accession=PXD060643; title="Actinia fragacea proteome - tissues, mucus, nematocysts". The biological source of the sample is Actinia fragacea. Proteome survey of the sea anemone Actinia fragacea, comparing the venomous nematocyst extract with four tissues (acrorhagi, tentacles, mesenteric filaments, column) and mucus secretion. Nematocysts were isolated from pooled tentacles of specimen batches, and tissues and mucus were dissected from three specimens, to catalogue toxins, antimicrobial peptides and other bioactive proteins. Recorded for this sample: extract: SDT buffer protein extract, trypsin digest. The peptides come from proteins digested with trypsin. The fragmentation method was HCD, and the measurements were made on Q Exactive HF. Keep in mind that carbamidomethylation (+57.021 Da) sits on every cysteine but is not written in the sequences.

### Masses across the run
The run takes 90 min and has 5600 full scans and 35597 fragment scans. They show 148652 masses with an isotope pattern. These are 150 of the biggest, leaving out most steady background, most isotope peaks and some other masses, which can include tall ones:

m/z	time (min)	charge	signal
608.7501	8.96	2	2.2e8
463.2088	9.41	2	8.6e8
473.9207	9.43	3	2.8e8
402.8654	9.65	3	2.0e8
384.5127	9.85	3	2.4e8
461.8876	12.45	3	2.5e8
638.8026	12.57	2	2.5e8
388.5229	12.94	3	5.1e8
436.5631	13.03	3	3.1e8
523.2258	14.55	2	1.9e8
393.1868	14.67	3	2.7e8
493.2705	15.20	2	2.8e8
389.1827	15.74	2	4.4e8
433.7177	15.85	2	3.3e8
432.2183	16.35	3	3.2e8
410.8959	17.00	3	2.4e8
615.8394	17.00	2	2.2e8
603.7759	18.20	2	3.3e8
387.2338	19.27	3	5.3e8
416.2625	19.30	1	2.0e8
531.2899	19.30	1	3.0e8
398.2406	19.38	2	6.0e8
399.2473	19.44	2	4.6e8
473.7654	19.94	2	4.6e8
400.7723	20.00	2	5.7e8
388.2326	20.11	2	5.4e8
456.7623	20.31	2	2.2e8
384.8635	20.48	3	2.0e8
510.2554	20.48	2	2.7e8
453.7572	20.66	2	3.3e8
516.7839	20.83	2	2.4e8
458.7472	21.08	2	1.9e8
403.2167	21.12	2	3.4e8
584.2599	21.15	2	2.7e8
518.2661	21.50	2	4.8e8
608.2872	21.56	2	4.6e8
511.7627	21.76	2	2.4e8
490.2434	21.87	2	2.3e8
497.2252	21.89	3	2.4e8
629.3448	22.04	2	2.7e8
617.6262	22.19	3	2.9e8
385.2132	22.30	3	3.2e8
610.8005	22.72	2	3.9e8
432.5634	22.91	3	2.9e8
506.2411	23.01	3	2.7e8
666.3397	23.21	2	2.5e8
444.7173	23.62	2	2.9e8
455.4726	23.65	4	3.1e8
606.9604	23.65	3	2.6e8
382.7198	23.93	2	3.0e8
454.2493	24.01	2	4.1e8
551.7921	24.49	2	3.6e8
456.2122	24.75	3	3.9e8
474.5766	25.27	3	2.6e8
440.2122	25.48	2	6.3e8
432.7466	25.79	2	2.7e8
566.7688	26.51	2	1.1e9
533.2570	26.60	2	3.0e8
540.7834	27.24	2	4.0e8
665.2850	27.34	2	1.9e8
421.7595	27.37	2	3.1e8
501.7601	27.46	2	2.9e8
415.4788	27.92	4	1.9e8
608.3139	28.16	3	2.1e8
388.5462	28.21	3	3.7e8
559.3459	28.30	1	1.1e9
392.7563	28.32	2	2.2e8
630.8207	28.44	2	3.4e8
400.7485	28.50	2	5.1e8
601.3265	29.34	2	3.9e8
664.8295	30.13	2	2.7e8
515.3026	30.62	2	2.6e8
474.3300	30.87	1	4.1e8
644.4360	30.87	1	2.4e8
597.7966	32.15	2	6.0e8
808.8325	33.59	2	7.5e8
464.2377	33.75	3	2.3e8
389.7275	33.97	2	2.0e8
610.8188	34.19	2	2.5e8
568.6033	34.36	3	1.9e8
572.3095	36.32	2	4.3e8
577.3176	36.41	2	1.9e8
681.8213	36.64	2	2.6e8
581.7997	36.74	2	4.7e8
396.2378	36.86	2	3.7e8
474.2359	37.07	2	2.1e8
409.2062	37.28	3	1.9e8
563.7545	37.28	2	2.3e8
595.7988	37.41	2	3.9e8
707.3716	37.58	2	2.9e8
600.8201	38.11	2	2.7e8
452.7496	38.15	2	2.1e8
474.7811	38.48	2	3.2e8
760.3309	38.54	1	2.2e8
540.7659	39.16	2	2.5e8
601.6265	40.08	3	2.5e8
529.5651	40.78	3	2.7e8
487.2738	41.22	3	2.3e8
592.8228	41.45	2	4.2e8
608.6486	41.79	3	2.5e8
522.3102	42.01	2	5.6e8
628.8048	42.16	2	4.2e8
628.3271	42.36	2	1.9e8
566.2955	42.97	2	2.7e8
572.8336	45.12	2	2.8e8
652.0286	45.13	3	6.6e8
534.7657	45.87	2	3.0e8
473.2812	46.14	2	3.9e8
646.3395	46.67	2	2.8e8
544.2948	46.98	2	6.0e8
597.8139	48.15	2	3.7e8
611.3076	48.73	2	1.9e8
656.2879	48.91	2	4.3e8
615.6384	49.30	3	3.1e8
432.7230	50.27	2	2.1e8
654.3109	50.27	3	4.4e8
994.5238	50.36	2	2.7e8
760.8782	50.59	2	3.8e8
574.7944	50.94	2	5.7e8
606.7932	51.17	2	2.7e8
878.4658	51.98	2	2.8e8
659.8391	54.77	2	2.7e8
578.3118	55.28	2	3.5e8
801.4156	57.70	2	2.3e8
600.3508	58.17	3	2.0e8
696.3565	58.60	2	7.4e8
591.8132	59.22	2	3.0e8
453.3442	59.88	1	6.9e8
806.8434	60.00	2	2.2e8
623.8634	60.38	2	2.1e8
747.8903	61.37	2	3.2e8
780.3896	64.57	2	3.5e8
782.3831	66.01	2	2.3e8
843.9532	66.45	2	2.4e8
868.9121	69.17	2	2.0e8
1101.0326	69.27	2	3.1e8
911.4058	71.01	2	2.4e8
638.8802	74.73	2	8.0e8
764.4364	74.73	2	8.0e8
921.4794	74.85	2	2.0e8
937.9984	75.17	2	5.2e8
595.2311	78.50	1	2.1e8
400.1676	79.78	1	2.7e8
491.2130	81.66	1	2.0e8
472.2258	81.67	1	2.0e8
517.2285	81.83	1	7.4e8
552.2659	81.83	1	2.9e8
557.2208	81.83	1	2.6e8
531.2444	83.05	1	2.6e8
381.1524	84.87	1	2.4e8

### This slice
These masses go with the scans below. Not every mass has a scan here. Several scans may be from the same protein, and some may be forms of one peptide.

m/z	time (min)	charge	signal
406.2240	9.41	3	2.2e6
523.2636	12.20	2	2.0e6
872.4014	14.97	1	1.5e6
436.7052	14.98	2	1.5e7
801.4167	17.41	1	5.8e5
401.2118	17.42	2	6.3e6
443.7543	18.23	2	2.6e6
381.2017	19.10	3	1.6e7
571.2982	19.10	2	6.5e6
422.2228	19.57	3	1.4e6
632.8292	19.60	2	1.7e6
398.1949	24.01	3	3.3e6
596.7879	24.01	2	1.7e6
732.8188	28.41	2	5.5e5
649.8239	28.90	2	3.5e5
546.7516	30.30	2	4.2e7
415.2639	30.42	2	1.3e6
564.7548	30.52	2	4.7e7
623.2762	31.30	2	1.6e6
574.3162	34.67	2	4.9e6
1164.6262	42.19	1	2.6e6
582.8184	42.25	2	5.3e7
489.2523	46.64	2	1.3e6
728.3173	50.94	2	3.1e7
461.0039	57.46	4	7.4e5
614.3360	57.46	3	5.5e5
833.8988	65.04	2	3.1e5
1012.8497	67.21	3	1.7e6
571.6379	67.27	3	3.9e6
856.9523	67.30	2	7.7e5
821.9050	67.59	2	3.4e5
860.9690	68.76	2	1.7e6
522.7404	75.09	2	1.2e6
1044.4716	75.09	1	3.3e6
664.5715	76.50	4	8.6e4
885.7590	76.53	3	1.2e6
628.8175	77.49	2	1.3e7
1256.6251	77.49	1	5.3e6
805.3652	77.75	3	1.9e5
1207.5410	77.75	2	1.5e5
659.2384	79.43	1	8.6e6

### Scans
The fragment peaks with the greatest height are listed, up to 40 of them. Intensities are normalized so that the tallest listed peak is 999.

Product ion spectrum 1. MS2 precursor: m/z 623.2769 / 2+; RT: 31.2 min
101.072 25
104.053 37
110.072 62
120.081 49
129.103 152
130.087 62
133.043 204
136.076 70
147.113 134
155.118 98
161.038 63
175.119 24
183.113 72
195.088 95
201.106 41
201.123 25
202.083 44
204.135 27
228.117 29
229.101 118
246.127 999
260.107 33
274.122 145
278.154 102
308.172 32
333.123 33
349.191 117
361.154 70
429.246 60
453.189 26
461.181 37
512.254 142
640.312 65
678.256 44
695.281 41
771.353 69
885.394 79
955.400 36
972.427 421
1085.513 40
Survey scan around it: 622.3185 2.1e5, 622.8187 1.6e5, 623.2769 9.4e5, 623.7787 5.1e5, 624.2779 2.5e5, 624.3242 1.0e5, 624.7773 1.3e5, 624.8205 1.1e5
Candidate: CLSNMQYAMK (0.99)
Fragment ions:
imm. Q 101.072
imm. M 104.053
y1-H2O 129.103
y1-NH3 130.087
a1 133.043
imm. Y 136.076
y1 147.113
int LS-H2O 183.113
int LS 201.123
int SN 202.083
a2 246.127
int MQ 260.107
b2 274.122
y2 278.154
int SNM 333.123
y3 349.191
b3 361.154
int SNMQ 461.181
y4 512.254
y5 640.312
y6 771.353
y7 885.394
y8-NH3 955.400
y8 972.427
y9 1085.513

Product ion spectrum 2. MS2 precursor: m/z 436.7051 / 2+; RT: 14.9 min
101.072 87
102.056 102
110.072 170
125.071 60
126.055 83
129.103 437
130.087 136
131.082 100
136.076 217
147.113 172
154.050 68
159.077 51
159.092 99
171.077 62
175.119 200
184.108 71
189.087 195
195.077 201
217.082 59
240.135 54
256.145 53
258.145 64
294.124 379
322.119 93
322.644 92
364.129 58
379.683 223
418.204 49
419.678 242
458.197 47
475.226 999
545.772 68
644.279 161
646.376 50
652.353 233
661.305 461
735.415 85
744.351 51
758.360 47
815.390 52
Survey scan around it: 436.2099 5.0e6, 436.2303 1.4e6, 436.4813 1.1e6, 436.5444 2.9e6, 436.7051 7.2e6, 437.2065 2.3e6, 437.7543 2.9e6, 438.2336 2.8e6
Candidate: NPWGNER (0.99)
Fragment ions:
imm. E 102.056
imm. W 159.092
y1 175.119
a2 184.108
b2-NH3 195.077
y5-NH3^2 322.644
y6^2 379.683
y3 418.204
y4-NH3 458.197
y4 475.226
y5-NH3 644.279
y5 661.305
y6 758.360

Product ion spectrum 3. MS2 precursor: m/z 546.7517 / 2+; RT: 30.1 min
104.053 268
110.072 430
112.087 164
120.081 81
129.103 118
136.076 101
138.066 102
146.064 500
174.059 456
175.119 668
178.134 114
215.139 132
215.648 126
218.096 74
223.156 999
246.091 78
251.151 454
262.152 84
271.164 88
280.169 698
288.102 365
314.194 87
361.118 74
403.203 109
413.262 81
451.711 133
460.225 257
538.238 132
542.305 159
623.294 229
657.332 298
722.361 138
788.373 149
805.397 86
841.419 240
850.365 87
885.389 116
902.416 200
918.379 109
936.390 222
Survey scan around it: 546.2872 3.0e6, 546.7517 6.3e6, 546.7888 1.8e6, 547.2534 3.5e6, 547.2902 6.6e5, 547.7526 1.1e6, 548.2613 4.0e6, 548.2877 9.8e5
Candidate: (+42.01)-MNMDEVRR (0.99)
Fragment ions:
imm. M 104.053
imm. R-NH3 112.087
a1 146.064
b1 174.059
y1 175.119
int NM-CO 218.096
int NM 246.091
y4-H2O^2 271.164
y4^2 280.169
b2 288.102
y2-NH3 314.194
int NMD 361.118
y6^2 403.203
y3-NH3 413.262
y7-NH3^2 451.711
y7^2 460.225
parent-NH3^2 538.238
y4-NH3 542.305
y5-NH3 657.332
y6-NH3 788.373
y6 805.397
y7-NH3 902.416
b7 918.379

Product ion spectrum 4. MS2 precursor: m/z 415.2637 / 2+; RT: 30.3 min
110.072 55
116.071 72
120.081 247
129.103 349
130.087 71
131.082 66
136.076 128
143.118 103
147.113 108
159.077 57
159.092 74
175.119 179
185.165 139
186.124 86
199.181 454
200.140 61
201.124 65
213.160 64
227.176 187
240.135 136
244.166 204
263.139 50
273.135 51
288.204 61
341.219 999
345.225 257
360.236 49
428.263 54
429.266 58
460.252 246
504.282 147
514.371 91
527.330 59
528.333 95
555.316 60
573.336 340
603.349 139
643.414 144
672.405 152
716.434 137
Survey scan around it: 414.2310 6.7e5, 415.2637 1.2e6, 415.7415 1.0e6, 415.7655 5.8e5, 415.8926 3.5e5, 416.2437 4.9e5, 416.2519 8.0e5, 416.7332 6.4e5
Candidate: ILVYPPK (0.99)
Fragment ions:
y1-H2O 129.103
y1-NH3 130.087
imm. Y 136.076
y1 147.113
int LV-CO 185.165
a2 199.181
int LV 213.160
b2 227.176
y2 244.166
int VY 263.139
y3 341.219
y4 504.282
y5 603.349
y6 716.434

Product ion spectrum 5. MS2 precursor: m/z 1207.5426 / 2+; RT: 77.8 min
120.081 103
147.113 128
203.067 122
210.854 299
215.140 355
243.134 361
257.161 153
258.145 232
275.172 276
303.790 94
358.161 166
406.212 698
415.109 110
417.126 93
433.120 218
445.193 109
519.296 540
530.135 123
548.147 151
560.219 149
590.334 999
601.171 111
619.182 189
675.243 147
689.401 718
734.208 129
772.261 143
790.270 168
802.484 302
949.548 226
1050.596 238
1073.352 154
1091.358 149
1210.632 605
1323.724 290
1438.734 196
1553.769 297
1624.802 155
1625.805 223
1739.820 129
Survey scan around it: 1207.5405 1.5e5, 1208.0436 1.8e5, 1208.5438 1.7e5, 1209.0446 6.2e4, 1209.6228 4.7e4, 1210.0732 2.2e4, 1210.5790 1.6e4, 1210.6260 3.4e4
Candidate: LEDSDDDADDLCTFIVALMQK (0.99)
Fragment ions:
imm. F 120.081
y1 147.113
int DS 203.067
a2 215.140
b2 243.134
y2-H2O 257.161
y2-NH3 258.145
y2 275.172
b3 358.161
y3 406.212
int DDDA 417.126
int DSDD 433.120
b4 445.193
y4 519.296
b5 560.219
y5 590.334
b6 675.243
y6 689.401
b7-H2O 772.261
b7 790.270
y7 802.484
y8 949.548
y9 1050.596
b10-H2O 1073.352
b10 1091.358
y10 1210.632
y11 1323.724
y12 1438.734
y13 1553.769
y14 1624.802
y14+i 1625.805
y15 1739.820

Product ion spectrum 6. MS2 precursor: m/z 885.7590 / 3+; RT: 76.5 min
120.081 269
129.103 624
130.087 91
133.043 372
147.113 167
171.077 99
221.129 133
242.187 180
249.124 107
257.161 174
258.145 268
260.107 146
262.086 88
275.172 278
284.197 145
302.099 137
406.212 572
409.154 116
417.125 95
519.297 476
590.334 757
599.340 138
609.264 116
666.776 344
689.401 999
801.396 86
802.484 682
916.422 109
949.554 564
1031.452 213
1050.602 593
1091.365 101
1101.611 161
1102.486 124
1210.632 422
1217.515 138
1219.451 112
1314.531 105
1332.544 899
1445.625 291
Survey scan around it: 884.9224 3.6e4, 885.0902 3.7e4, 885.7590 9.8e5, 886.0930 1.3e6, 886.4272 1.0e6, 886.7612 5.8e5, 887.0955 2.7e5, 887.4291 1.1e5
Against scan 5, the neutral mass is about 241.18 Da heavier. The peaks in common include scan 5's y3, y4, y5, y6, y7, y8, y9 and y10. Shifted by that mass: scan 5's b3 to 599.340 (b5 here), b5 to 801.396 (b7 here), b6 to 916.422 (b8 here), b7 to 1031.452 (b9 here), b10 to 1332.544 (b12 here).
Candidate: IKLEDSDDDADDLCTFIVALMQK (0.99)
Fragment ions:
imm. F 120.081
y1-H2O 129.103
y1-NH3 130.087
imm. C(cam) 133.043
y1 147.113
int TF-CO 221.129
b2 242.187
int TF 249.124
y2-H2O 257.161
y2-NH3 258.145
int MQ 260.107
int CT 262.086
y2 275.172
int IVA 284.197
int DDA 302.099
y3 406.212
int CTF 409.154
int DDDA 417.125
y4 519.297
y5 590.334
b5 599.340
b11^2 609.264
b12^2 666.776
y6 689.401
b7 801.396
y7 802.484
b8 916.422
y8 949.554
b9 1031.452
y9 1050.602
b10 1102.486
y10 1210.632
b11 1217.515
b12-H2O 1314.531
b12 1332.544
b13 1445.625

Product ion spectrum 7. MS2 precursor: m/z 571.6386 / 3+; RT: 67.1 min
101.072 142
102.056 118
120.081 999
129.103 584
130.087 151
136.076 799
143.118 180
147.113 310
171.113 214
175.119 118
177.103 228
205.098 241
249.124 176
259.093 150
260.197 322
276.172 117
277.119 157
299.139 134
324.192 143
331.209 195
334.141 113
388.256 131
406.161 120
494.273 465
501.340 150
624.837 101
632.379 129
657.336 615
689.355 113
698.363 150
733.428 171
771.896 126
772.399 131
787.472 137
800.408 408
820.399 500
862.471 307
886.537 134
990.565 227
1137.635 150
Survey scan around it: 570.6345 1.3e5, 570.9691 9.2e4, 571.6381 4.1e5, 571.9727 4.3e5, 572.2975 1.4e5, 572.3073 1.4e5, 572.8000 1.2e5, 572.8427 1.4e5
Candidate: LGFEEFKETMLQLK (0.99)
Fragment ions:
imm. Q 101.072
imm. E 102.056
imm. F 120.081
y1-H2O 129.103
y1-NH3 130.087
a2 143.118
y1 147.113
b2 171.113
int GF-CO 177.103
int GF 205.098
int FE-CO 249.124
int EE 259.093
y2 260.197
int FK 276.172
int FE 277.119
int GFE 334.141
y3 388.256
int FEE 406.161
y4 501.340
y10-H2O^2 624.837
y5 632.379
y11-H2O^2 689.355
y11^2 698.363
y6 733.428
y12^2 771.896
y12^2+i 772.399
y13^2 800.408
y7 862.471
y8 990.565
y9 1137.635

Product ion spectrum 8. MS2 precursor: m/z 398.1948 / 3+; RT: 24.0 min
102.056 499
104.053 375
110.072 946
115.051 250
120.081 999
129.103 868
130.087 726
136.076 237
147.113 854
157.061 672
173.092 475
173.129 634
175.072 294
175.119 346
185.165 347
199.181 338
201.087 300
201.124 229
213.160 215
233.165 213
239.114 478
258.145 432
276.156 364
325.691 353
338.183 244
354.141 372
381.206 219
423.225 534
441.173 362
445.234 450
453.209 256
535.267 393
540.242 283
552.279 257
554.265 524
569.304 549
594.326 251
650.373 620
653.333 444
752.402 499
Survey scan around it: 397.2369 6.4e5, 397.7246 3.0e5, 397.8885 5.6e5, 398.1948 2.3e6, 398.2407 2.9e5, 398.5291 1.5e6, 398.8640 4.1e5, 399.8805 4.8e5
Candidate: SDTHVVMFEK (0.99)
Fragment ions:
imm. E 102.056
imm. M 104.053
imm. H 110.072
imm. F 120.081
y1-H2O 129.103
y1-NH3 130.087
y1 147.113
a2 175.072
int TH 239.114
y2-H2O 258.145
y2 276.156
int THV 338.183
int DTH 354.141
y3 423.225
b4 441.173
y7^2 445.234
int DTHV 453.209
b5 540.242
y4 554.265
y5 653.333
y6 752.402

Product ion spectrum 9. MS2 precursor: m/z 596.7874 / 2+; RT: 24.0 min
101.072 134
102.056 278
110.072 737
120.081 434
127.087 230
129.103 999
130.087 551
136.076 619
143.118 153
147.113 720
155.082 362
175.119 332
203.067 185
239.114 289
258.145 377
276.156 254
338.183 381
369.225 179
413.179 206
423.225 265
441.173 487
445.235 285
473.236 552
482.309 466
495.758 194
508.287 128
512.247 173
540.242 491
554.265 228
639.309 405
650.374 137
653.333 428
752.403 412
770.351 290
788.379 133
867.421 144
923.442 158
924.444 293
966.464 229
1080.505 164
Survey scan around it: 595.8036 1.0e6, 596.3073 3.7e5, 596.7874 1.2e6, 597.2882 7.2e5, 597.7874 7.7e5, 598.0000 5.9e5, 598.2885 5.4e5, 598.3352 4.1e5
Same neutral mass as scan 8, at another charge and at about the same time. Recurring here: that scan's b5, y1, y2, y3, y4, y5, y6 and y7^2.
Candidate: SDTHVVMFEK (0.99)
Fragment ions:
imm. E 102.056
imm. H 110.072
imm. F 120.081
y1-H2O 129.103
y1-NH3 130.087
y1 147.113
b2 203.067
int TH 239.114
y2-H2O 258.145
y2 276.156
int THV 338.183
a4 413.179
y3 423.225
b4 441.173
y7^2 445.235
y8^2 495.758
a5 512.247
b5 540.242
y4 554.265
b6 639.309
y5 653.333
y6 752.403
b7 770.351

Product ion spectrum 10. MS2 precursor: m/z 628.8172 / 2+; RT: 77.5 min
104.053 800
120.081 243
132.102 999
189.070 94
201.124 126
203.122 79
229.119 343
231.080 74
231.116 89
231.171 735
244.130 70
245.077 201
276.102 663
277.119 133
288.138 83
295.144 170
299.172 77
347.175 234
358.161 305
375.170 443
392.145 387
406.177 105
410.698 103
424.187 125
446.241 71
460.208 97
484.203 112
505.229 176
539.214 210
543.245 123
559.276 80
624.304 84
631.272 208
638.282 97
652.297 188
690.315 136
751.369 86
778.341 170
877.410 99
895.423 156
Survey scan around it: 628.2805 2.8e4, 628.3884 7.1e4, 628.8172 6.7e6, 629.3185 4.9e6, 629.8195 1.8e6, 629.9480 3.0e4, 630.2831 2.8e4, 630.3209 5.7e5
Candidate: LDEFFVSGMVI (0.99)
Fragment ions:
imm. M 104.053
imm. F 120.081
y1 132.102
int GM 189.070
a2 201.124
int MV-CO 203.122
b2 229.119
int MV 231.116
y2 231.171
int VSG 244.130
int DE 245.077
int SGM 276.102
int EF 277.119
int GMV 288.138
int FF 295.144
b3 358.161
int VSGM 375.170
int DEF 392.145
int EFF-H2O 406.177
int EFF 424.187
b4 505.229
int DEFF 539.214
a5 624.304
b5 652.297
b6 751.369
b8-H2O 877.410
b8 895.423

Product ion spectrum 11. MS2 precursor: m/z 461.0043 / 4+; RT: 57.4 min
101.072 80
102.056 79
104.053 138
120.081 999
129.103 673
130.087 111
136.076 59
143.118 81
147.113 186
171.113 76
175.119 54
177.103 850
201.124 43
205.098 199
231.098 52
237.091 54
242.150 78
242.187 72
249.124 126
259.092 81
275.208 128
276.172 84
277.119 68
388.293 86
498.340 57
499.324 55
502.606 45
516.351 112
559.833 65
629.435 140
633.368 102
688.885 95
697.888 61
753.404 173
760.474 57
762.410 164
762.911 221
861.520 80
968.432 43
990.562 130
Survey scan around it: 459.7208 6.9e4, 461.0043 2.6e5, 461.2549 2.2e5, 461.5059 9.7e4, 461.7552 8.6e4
Against scan 7, the neutral mass is about 128.09 Da heavier. Recurring here: that scan's b2 and y1. Moved by the same mass: that scan's y2 to 388.293 (y3 here), y3 to 516.351 (y4 here), y4 to 629.435 (y5 here), y5 to 760.474 (y6 here), y6 to 861.520 (y7 here).
Candidate: LGFEEFKETMLQLKK (0.99)
Fragment ions:
imm. Q 101.072
imm. E 102.056
imm. M 104.053
imm. F 120.081
y1-H2O 129.103
y1-NH3 130.087
a2 143.118
y1 147.113
b2 171.113
int GF-CO 177.103
int GF 205.098
int ET 231.098
int LQ 242.150
int LK 242.187
int FE-CO 249.124
int EE 259.092
y2 275.208
int FK 276.172
int FE 277.119
y3 388.293
y4-H2O 498.340
y4-NH3 499.324
y4 516.351
y9^2 559.833
y5 629.435
y10^2 633.368
y11-H2O^2 688.885
y11^2 697.888
y12-H2O^2 753.404
y6 760.474
y12^2 762.410
y12^2+i 762.911
y7 861.520
y8 990.562

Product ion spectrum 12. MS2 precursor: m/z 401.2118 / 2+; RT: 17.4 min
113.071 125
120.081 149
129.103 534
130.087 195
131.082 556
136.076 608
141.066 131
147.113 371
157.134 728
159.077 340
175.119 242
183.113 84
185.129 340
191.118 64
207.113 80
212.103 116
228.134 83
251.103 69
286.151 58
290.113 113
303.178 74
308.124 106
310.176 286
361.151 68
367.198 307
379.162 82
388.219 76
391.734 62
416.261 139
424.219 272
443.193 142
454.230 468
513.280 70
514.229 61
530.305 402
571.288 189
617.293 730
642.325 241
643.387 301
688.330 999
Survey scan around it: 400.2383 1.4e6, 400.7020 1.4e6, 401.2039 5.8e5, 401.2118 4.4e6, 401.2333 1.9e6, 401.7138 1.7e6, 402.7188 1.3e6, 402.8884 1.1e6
Candidate: IAYSGYK (0.99)
Fragment ions:
y1-H2O 129.103
y1-NH3 130.087
imm. Y 136.076
y1 147.113
a2 157.134
b2 185.129
int YS 251.103
int YSG-H2O 290.113
int YSG 308.124
y2 310.176
y3 367.198
int AYSG 379.162
y4 454.230
y5 617.293
y6 688.330

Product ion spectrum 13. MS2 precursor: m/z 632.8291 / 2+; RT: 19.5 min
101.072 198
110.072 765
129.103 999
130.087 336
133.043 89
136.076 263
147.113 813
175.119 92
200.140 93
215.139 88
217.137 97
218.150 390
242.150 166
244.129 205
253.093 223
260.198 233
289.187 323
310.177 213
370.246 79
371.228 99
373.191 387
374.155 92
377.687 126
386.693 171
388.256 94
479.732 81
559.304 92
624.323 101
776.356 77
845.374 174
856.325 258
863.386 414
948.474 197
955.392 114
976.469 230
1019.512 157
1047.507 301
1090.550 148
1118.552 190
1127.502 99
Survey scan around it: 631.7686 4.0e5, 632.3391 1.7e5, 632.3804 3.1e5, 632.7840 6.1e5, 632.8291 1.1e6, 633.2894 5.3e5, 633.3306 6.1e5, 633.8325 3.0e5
Candidate: RSALMGCSIAAK (0.99)
Fragment ions:
y1-H2O 129.103
y1-NH3 130.087
imm. C(cam) 133.043
y1 147.113
y2-H2O 200.140
y2 218.150
y3 289.187
int ALMG 373.191
b9-H2O^2 479.732
b5 559.304
parent-NH3^2 624.323
b7 776.356
b8-H2O 845.374
b8 863.386
a9 948.474
b9 976.469
a10 1019.512
b10 1047.507
y11-H2O 1090.550
b11 1118.552

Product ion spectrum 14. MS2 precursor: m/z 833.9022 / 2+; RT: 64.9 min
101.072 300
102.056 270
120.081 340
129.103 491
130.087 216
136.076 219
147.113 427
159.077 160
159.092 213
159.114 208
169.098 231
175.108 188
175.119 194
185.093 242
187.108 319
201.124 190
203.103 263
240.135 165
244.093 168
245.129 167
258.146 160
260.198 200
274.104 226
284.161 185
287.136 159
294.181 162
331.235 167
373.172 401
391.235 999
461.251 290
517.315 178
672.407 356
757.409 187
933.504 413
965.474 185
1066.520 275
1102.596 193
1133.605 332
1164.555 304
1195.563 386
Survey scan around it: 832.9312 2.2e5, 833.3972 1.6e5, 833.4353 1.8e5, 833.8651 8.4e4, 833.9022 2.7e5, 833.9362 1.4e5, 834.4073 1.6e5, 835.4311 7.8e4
Candidate: VSEGVETFEDIWQK (0.99)
Fragment ions:
imm. Q 101.072
imm. E 102.056
imm. F 120.081
y1-H2O 129.103
y1-NH3 130.087
y1 147.113
imm. W 159.092
a2 159.114
b2-H2O 169.098
b2 187.108
y2-NH3 258.146
int SEG 274.104
b4 373.172
y3 461.251
y7 965.474
y8 1066.520
y9 1195.563

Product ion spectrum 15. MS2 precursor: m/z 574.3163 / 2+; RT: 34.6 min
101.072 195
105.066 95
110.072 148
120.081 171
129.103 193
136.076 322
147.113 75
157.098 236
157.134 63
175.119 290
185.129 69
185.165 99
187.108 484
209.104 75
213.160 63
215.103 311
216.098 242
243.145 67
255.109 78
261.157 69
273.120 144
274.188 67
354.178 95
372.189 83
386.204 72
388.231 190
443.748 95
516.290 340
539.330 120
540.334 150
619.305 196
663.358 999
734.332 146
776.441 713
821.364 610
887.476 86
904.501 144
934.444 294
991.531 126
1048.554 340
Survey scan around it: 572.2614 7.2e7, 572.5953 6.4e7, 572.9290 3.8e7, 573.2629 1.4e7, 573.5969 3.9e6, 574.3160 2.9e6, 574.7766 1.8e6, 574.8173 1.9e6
Candidate: VGSQLFQNVR (0.99)
Fragment ions:
imm. Q 101.072
imm. F 120.081
a2 129.103
b2 157.098
y1 175.119
int SQ 216.098
int GSQ-H2O 255.109
int GSQ 273.120
y2 274.188
b4-H2O 354.178
b4 372.189
int GSQL 386.204
y3 388.231
y4 516.290
y5 663.358
y6 776.441
y7-NH3 887.476
y7 904.501
y8 991.531
y9 1048.554

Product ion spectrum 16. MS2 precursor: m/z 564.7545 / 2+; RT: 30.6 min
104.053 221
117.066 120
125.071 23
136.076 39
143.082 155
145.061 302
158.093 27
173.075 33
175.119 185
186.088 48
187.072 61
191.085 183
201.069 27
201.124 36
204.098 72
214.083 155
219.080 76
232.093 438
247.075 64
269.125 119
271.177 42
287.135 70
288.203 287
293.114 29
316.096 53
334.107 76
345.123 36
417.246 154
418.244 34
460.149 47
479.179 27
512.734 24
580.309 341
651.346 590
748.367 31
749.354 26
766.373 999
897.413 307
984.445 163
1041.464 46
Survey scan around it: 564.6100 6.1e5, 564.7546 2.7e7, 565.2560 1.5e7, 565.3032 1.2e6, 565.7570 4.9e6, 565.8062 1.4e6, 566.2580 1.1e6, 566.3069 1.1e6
Candidate: SGSMDAYELR (0.99)
Fragment ions:
imm. M 104.053
a2 117.066
imm. Y 136.076
b2 145.061
y1-NH3 158.093
y1 175.119
int DA 187.072
int SM-CO 191.085
int SM-H2O 201.069
a3 204.098
b3-H2O 214.083
int SM 219.080
b3 232.093
int MD 247.075
y2-NH3 271.177
y2 288.203
int YE 293.114
int SMD-H2O 316.096
int SMD 334.107
b4-H2O 345.123
y3 417.246
b5-H2O 460.149
int DAYE 479.179
y4 580.309
y5 651.346
y6-H2O 748.367
y6-NH3 749.354
y6 766.373
y7 897.413
y8 984.445
y9 1041.464

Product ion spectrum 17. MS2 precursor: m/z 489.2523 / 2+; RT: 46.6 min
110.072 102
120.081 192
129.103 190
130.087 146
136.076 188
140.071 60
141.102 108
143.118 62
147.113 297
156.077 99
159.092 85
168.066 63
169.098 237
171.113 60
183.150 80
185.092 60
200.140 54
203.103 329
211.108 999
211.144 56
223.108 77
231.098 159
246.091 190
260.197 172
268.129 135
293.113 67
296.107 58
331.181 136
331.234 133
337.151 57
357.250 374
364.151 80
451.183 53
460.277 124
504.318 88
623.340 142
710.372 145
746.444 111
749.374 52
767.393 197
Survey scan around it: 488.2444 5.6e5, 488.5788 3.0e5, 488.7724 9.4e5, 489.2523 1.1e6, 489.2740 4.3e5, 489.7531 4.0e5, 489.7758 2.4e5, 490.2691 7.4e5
Candidate: LN(-17.03)GSYEALK (0.75)
Fragment ions:
y1-H2O 129.103
y1-NH3 130.087
imm. Y 136.076
y1 147.113
b2 211.108
y2 260.197
b3 268.129
int YE 293.113
y3 331.234
b4-H2O 337.151
int YEA 364.151
int SYEA 451.183
y4 460.277
y5 623.340
y6 710.372
y7 767.393

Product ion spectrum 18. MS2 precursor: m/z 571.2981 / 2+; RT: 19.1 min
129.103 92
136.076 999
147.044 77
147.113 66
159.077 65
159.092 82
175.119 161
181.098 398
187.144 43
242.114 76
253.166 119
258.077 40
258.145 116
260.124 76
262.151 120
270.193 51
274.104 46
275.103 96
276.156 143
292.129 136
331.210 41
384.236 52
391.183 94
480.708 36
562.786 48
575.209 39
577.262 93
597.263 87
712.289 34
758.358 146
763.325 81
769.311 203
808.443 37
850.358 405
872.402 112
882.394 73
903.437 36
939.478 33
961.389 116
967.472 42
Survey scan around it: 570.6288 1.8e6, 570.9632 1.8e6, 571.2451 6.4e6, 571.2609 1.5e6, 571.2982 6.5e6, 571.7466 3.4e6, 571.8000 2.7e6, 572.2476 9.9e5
Candidate: IRNPWGNER (0.90)
Fragment ions:
imm. W 159.092
y1 175.119
b2-NH3 253.166
b2 270.193
b3 384.236
parent-NH3^2 562.786
y6 758.358
y7 872.402
a8 939.478
b8 967.472
Probably mixed in: YQSGEWDEK, charge 2, m/z 571.25; its peaks: y1 147.113, y2 276.156, b2 292.129, y3 391.183, y4 577.262, y6 763.325, y7 850.358

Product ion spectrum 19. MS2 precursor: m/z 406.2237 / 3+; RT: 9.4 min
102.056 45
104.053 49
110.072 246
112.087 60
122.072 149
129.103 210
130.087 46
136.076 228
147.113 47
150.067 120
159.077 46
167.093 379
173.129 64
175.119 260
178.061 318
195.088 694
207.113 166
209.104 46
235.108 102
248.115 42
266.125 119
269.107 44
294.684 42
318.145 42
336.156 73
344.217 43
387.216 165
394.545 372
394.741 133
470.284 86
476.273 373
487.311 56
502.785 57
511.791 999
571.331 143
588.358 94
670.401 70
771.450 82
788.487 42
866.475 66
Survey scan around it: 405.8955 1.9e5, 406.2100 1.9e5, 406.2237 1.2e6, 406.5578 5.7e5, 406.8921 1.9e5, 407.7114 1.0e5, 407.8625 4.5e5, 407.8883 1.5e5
Candidate: GHAYTVTGVRR (0.99)
Fragment ions:
imm. H 110.072
imm. R-NH3 112.087
imm. Y 136.076
int TG 159.077
a2 167.093
y1 175.119
b2 195.088
int AY-CO 207.113
int HA 209.104
int AY 235.108
b3-H2O 248.115
b3 266.125
y5^2 294.684
int AYT-H2O 318.145
int AYT 336.156
y6^2 344.217
y10^3 387.216
y7^2 394.741
y4-NH3 470.284
y8^2 476.273
y4 487.311
y9-H2O^2 502.785
y9^2 511.791
y5-NH3 571.331
y5 588.358
y6-NH3 670.401
y7-NH3 771.450

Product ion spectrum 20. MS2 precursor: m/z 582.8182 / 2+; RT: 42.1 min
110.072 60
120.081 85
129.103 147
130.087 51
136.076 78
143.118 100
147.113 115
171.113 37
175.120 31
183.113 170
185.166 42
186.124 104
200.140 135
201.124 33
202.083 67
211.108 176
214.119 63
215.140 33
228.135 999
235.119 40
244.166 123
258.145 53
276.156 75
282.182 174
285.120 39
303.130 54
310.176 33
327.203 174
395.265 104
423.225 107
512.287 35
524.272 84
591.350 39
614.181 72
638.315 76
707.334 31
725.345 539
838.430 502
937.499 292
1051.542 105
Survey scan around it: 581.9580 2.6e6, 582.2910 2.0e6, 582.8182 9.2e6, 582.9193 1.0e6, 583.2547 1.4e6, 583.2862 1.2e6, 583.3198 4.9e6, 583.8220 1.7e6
Candidate: LNVLSNTFEK (0.99)
Fragment ions:
imm. F 120.081
y1-H2O 129.103
y1-NH3 130.087
y1 147.113
int LS-H2O 183.113
int NV-CO 186.124
a2 200.140
int LS 201.124
int SN 202.083
b2-NH3 211.108
int NV 214.119
b2 228.135
y2-H2O 258.145
y2 276.156
int SNT-H2O 285.120
int SNT 303.130
b3-NH3 310.176
b3 327.203
y3 423.225
y4 524.272
y5 638.315
y6-H2O 707.334
y6 725.345
y7 838.430
y8 937.499
y9 1051.542

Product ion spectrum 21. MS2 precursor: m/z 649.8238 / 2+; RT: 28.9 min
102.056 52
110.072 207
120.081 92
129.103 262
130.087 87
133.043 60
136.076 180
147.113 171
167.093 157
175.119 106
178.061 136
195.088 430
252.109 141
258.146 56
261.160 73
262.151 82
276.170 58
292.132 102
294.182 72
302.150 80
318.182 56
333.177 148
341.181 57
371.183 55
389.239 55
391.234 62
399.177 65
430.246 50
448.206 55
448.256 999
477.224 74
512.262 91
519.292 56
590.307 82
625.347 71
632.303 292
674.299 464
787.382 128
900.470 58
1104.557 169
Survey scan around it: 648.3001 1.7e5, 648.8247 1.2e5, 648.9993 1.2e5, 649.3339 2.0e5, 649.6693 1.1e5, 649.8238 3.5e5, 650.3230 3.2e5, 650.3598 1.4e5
Candidate: unidentified

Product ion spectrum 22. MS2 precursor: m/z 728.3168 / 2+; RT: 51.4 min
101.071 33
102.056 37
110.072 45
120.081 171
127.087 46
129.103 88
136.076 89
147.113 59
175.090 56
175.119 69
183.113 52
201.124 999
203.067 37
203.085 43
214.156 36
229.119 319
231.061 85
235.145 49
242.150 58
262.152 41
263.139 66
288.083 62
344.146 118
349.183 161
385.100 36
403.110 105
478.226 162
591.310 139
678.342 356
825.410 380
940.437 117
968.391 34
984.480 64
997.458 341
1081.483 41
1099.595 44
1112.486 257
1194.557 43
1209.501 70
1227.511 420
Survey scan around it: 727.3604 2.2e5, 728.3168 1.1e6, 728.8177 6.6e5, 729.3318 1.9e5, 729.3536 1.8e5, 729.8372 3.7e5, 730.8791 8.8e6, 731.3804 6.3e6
Candidate: DLDDGDFSLESSR (0.99)
Fragment ions:
imm. E 102.056
imm. F 120.081
y1 175.119
a2 201.124
int DD-CO 203.067
b2 229.119
int DD 231.061
y2 262.152
int DDG 288.083
b3 344.146
y3 349.183
int DDGD 403.110
y4 478.226
y5 591.310
y6 678.342
y7 825.410
y8 940.437
y9 997.458
y10 1112.486
y11-H2O 1209.501
y11 1227.511

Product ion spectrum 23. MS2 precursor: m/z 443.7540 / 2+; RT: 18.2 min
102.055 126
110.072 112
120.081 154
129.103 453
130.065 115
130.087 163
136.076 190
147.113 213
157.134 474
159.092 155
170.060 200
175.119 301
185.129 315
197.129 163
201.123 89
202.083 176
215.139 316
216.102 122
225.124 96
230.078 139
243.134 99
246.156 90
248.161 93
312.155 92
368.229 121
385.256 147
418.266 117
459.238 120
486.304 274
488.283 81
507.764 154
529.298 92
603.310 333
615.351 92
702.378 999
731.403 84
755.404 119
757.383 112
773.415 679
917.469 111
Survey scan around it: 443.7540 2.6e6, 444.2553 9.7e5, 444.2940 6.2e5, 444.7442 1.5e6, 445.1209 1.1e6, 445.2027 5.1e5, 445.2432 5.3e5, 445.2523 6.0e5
Candidate: IASETPLR (0.99)
Fragment ions:
imm. E 102.055
a2 157.134
y1 175.119
b2 185.129
y3-NH3 368.229
y3 385.256
y4 486.304
y5 615.351
y6 702.378
y7-H2O 755.404
y7 773.415

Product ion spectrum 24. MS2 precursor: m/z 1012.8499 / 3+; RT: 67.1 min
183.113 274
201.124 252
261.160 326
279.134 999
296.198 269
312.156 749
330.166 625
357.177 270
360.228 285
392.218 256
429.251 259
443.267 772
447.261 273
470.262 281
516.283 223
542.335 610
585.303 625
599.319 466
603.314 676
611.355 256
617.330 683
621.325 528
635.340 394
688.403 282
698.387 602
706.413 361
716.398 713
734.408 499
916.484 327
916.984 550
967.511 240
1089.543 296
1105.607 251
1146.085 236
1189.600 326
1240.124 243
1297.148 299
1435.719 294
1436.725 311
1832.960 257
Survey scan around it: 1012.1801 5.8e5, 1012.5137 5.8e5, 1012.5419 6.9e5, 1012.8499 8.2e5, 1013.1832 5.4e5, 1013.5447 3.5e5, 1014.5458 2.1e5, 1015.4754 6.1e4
Candidate: ISEINTSLEETPSLVNESPYDNGWIVK at M+2 (0.50)
Fragment ions:
b2-H2O 183.113
b2 201.124
b3-H2O 312.156
b3 330.166
y6 716.398

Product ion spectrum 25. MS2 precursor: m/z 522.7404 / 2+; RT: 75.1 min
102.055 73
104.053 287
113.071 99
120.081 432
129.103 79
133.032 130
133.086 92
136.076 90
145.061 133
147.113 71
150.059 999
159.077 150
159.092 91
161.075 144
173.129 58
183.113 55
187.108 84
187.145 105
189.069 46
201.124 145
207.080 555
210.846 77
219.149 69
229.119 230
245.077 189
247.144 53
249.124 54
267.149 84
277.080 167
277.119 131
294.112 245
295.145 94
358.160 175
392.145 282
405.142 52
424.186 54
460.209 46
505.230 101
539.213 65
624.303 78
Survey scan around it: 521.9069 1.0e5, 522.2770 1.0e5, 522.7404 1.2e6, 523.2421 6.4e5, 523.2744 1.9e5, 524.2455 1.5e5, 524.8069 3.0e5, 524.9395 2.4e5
Against scan 10, the neutral mass is about 212.15 Da lighter. The peaks in common include that scan's b2, b3 and b4.
Candidate: LDEFFVSGM (0.99)
Fragment ions:
imm. E 102.055
imm. M 104.053
imm. F 120.081
int SG 145.061
y1 150.059
int VS 187.108
y2-H2O 189.069
a2 201.124
y2 207.080
int FV-CO 219.149
b2 229.119
int DE 245.077
int FV 247.144
int EF-CO 249.124
int FF-CO 267.149
int EF 277.119
y3 294.112
int FF 295.145
b3 358.160
int DEF 392.145
int EFF 424.186
b4 505.230
int DEFF 539.213

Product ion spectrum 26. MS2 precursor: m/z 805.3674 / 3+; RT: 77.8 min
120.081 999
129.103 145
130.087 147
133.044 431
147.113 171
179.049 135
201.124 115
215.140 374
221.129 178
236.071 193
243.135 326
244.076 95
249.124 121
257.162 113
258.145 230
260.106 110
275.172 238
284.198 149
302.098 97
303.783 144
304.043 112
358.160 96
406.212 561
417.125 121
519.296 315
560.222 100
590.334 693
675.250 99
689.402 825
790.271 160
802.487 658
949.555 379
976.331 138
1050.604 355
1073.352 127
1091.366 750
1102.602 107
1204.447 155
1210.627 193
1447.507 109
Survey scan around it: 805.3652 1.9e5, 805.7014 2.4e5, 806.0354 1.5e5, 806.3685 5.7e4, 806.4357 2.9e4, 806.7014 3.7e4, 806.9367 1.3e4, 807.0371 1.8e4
The same neutral mass as scan 5, in a different charge state and at about the same time. The peaks in common include that scan's y3, y4, y5, y6, y7, y8, y9 and y10.
Candidate: LEDSDDDADDLCTFIVALMQK (0.99)
Fragment ions:
imm. F 120.081
y1-H2O 129.103
y1-NH3 130.087
imm. C(cam) 133.044
y1 147.113
a2 215.140
int TF-CO 221.129
b2 243.135
int TF 249.124
y2-H2O 257.162
y2-NH3 258.145
int MQ 260.106
y2 275.172
int IVA 284.198
int DDA 302.098
b3 358.160
y3 406.212
int DDDA 417.125
y4 519.296
b5 560.222
y5 590.334
b6 675.250
y6 689.402
b7 790.271
y7 802.487
y8 949.555
b9 976.331
y9 1050.604
b10-H2O 1073.352
b10 1091.366
b11 1204.447
y10 1210.627
b13-H2O 1447.507

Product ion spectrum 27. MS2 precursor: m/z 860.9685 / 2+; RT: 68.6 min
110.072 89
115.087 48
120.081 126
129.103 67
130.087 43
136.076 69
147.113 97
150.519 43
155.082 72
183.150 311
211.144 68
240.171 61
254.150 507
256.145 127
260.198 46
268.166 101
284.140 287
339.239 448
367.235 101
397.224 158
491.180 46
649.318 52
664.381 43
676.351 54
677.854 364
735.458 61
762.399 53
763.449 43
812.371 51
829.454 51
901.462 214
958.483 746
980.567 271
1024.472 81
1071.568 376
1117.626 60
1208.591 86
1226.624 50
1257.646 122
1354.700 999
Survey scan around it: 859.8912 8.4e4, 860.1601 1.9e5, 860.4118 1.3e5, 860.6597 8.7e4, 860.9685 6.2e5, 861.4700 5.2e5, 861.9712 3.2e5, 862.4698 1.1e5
Candidate: VGPLPWLGPQTEDAIK (0.99)
Fragment ions:
a2 129.103
y1-NH3 130.087
y1 147.113
int GP 155.082
int PL-CO 183.150
int PL 211.144
b3 254.150
int PW-CO 256.145
y2 260.198
int GPL 268.166
int PW 284.140
a4 339.239
b4 367.235
int LPW 397.224
int PLPWLG 664.381
y6 676.351
y12^2 677.854
a7 735.458
b7 763.449
y8 901.462
y9 958.483
y10 1071.568
y11 1257.646
y12 1354.700

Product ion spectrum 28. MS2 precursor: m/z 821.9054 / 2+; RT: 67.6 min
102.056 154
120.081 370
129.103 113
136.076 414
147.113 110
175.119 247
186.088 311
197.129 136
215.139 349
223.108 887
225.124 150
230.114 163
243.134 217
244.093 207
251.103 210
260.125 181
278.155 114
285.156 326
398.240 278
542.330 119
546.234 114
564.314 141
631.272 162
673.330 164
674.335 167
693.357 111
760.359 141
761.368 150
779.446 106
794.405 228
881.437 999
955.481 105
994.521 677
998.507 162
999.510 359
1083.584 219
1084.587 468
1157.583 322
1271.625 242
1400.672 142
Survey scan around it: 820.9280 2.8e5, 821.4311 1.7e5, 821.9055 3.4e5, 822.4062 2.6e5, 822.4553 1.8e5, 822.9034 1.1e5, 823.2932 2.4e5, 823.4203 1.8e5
Candidate: ELENYLSTEFLER (0.99)
Fragment ions:
a1 102.056
imm. F 120.081
imm. Y 136.076
y1 175.119
a2 215.139
b2-H2O 225.124
b2 243.134
int EN 244.093
y4 564.314
b5-H2O 631.272
y5 693.357
y6 794.405
y7 881.437
y8 994.521
y9 1157.583
y10 1271.625
y11 1400.672

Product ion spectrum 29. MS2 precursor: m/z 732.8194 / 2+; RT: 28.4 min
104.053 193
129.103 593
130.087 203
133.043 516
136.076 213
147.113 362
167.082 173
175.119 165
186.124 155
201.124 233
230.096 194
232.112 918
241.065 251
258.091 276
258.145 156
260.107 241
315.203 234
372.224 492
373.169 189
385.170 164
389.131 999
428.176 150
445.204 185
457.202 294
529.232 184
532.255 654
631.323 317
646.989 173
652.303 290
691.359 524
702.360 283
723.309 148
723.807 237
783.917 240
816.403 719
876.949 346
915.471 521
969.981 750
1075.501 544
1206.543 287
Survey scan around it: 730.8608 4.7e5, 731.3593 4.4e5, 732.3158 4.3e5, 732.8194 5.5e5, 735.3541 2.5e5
Candidate: CPMCVNAVCGPAK at M+1 (0.99)
Fragment ions:
imm. M 104.053
y1-H2O 129.103
y1-NH3 130.087
a1 133.043
y1 147.113
y2-NH3 201.124
a2 230.096
int CV-CO 232.112
b2 258.091
int CV 260.107
y3 315.203
y4 372.224
b3 389.131
y5 532.255
y6 631.323
y12^2 652.303
y7 702.360
parent-H2O^2 723.309
parent-NH3^2 723.807
y8 816.403
y9 915.471
y10 1075.501
y11 1206.543

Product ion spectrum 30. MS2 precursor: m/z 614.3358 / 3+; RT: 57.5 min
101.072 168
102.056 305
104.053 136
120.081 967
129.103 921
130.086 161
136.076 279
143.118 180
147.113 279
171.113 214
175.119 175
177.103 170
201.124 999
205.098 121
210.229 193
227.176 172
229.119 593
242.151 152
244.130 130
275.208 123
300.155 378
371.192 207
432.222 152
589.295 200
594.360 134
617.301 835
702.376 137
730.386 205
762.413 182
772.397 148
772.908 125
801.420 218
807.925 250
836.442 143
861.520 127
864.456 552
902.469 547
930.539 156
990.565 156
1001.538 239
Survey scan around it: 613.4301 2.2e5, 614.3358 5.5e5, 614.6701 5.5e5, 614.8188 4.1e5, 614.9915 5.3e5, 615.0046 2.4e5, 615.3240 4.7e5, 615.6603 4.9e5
The same neutral mass as scan 11, in a different charge state and at about the same time. The peaks in common include scan 11's b2, y1, y2, y7, y8 and y12^2.
Candidate: LGFEEFKETMLQLKK (0.99)
Fragment ions:
imm. Q 101.072
imm. E 102.056
imm. M 104.053
imm. F 120.081
y1-H2O 129.103
y1-NH3 130.086
a2 143.118
y1 147.113
b2 171.113
y2 275.208
y12^2 762.413
y7 861.520
y14^2 864.456
y8 990.565
Probably mixed in: DLAAVEDKVTALGQEAGR, charge 3, m/z 614.99; its peaks: y1 175.119, b2 229.119, b3 300.155, b4 371.192, y4 432.222, y6 617.301, y7 730.386, y8 801.420, y9 902.469, y10 1001.538

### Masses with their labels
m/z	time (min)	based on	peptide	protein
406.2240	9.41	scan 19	GHAYTVTGVRR	Calpain-B-like isoform X1 (A0A6P8HTG6)
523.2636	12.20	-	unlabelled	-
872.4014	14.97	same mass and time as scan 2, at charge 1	NPWGNER	Calpain-B-like isoform X1 (A0A6P8HTG6)
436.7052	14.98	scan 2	NPWGNER	Calpain-B-like isoform X1 (A0A6P8HTG6)
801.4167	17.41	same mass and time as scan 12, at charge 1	IAYSGYK	Neprilysin-like (A0A6P8HBR9)
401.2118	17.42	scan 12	IAYSGYK	Neprilysin-like (A0A6P8HBR9)
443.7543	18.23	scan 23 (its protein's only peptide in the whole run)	IASETPLR	Calcium-regulated heat stable protein 1-like (A0A6P8HT92) (rests on one peptide)
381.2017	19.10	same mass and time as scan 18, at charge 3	IRNPWGNER	Calpain-B-like isoform X1 (A0A6P8HTG6)
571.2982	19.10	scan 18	IRNPWGNER	Calpain-B-like isoform X1 (A0A6P8HTG6)
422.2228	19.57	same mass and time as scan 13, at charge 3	RSALMGCSIAAK	Calpain-B-like isoform X1 (A0A6P8HTG6)
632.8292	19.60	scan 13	RSALMGCSIAAK	Calpain-B-like isoform X1 (A0A6P8HTG6)
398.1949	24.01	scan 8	SDTHVVMFEK	Neprilysin-like (A0A6P8HBR9)
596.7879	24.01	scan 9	SDTHVVMFEK	Neprilysin-like (A0A6P8HBR9)
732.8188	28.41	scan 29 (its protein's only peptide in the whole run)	CPMCVNAVCGPAK at M+1	Ferrochelatase (A0A6P8IUY9) (rests on one peptide)
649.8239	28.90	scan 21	unlabelled	-
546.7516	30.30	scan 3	(+42.01)-MNMDEVRR	Calpain-B-like isoform X1 (A0A6P8HTG6)
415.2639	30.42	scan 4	ILVYPPK	Neprilysin-like (A0A6P8HBR9)
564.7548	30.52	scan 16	SGSMDAYELR	Calpain-B-like isoform X1 (A0A6P8HTG6)
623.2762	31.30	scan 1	CLSNMQYAMK	Neprilysin-like (A0A6P8HBR9)
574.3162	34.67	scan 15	VGSQLFQNVR	Neprilysin-like (A0A6P8HBR9)
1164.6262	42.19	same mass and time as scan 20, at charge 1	LNVLSNTFEK	Calpain-B-like isoform X1 (A0A6P8HTG6)
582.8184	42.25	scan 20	LNVLSNTFEK	Calpain-B-like isoform X1 (A0A6P8HTG6)
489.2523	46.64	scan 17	LN(-17.03)GSYEALK (uncertain)	Calpain-B-like isoform X1 (A0A6P8HTG6), if the peptide is right
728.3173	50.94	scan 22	DLDDGDFSLESSR	Calpain-B-like isoform X1 (A0A6P8HTG6)
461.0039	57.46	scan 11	LGFEEFKETMLQLKK	Calpain-B-like isoform X1 (A0A6P8HTG6)
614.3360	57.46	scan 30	LGFEEFKETMLQLKK	Calpain-B-like isoform X1 (A0A6P8HTG6)
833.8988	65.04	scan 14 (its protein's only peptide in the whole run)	VSEGVETFEDIWQK	CCR4-NOT transcription complex subunit 3 (A0A6P8IJM8) (rests on one peptide)
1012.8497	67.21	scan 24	ISEINTSLEETPSLVNESPYDNGWIVK at M+2 (uncertain)	Glycine cleavage system H protein (A0A6P8IEL1), if the peptide is right
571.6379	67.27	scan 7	LGFEEFKETMLQLK	Calpain-B-like isoform X1 (A0A6P8HTG6)
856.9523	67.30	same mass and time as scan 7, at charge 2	LGFEEFKETMLQLK	Calpain-B-like isoform X1 (A0A6P8HTG6)
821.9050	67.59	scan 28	ELENYLSTEFLER	Dynactin subunit 3-like isoform X1 (A0A6P8H9J6)
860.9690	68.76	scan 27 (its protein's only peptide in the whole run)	VGPLPWLGPQTEDAIK	Ferrochelatase (A0A6P8IUY9) (rests on one peptide)
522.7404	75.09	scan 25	LDEFFVSGM	Calpain-B-like isoform X1 (A0A6P8HTG6)
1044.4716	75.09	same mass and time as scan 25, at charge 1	LDEFFVSGM	Calpain-B-like isoform X1 (A0A6P8HTG6)
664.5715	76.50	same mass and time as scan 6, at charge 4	IKLEDSDDDADDLCTFIVALMQK	Calpain-B-like isoform X1 (A0A6P8HTG6)
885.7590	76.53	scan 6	IKLEDSDDDADDLCTFIVALMQK	Calpain-B-like isoform X1 (A0A6P8HTG6)
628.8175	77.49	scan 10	LDEFFVSGMVI	Calpain-B-like isoform X1 (A0A6P8HTG6)
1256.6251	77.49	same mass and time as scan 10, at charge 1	LDEFFVSGMVI	Calpain-B-like isoform X1 (A0A6P8HTG6)
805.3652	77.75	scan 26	LEDSDDDADDLCTFIVALMQK	Calpain-B-like isoform X1 (A0A6P8HTG6)
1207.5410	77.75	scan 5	LEDSDDDADDLCTFIVALMQK	Calpain-B-like isoform X1 (A0A6P8HTG6)
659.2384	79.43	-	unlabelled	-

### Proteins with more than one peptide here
- Scans 1, 4, 8, 9, 12 and 15: 5 peptides of Neprilysin-like (LOC116290885, A0A6P8HBR9, Actinia tenebrosa). These scans cover residues 224-233, 360-366, 429-438, 519-528 and 670-676 of its 763 residues.
- Scans 2, 3, 5, 6, 7, 10, 11, 13, 16, 18, 19, 20, 22, 25, 26 and 30: 14 peptides of Calpain-B-like isoform X1 (LOC116292719, A0A6P8HTG6, Actinia tenebrosa). These scans cover residues 1-8, 203-214, 229-239, 256-264, 363-385, 538-550, 564-578, 591-600, 641-650 and 661-671 of its 671 residues. Scan 17 may belong here too.
- Scans 27 and 29: 2 peptides of Ferrochelatase (LOC116304400, A0A6P8IUY9, Actinia tenebrosa). These scans cover residues 289-304 and 387-399 of its 410 residues.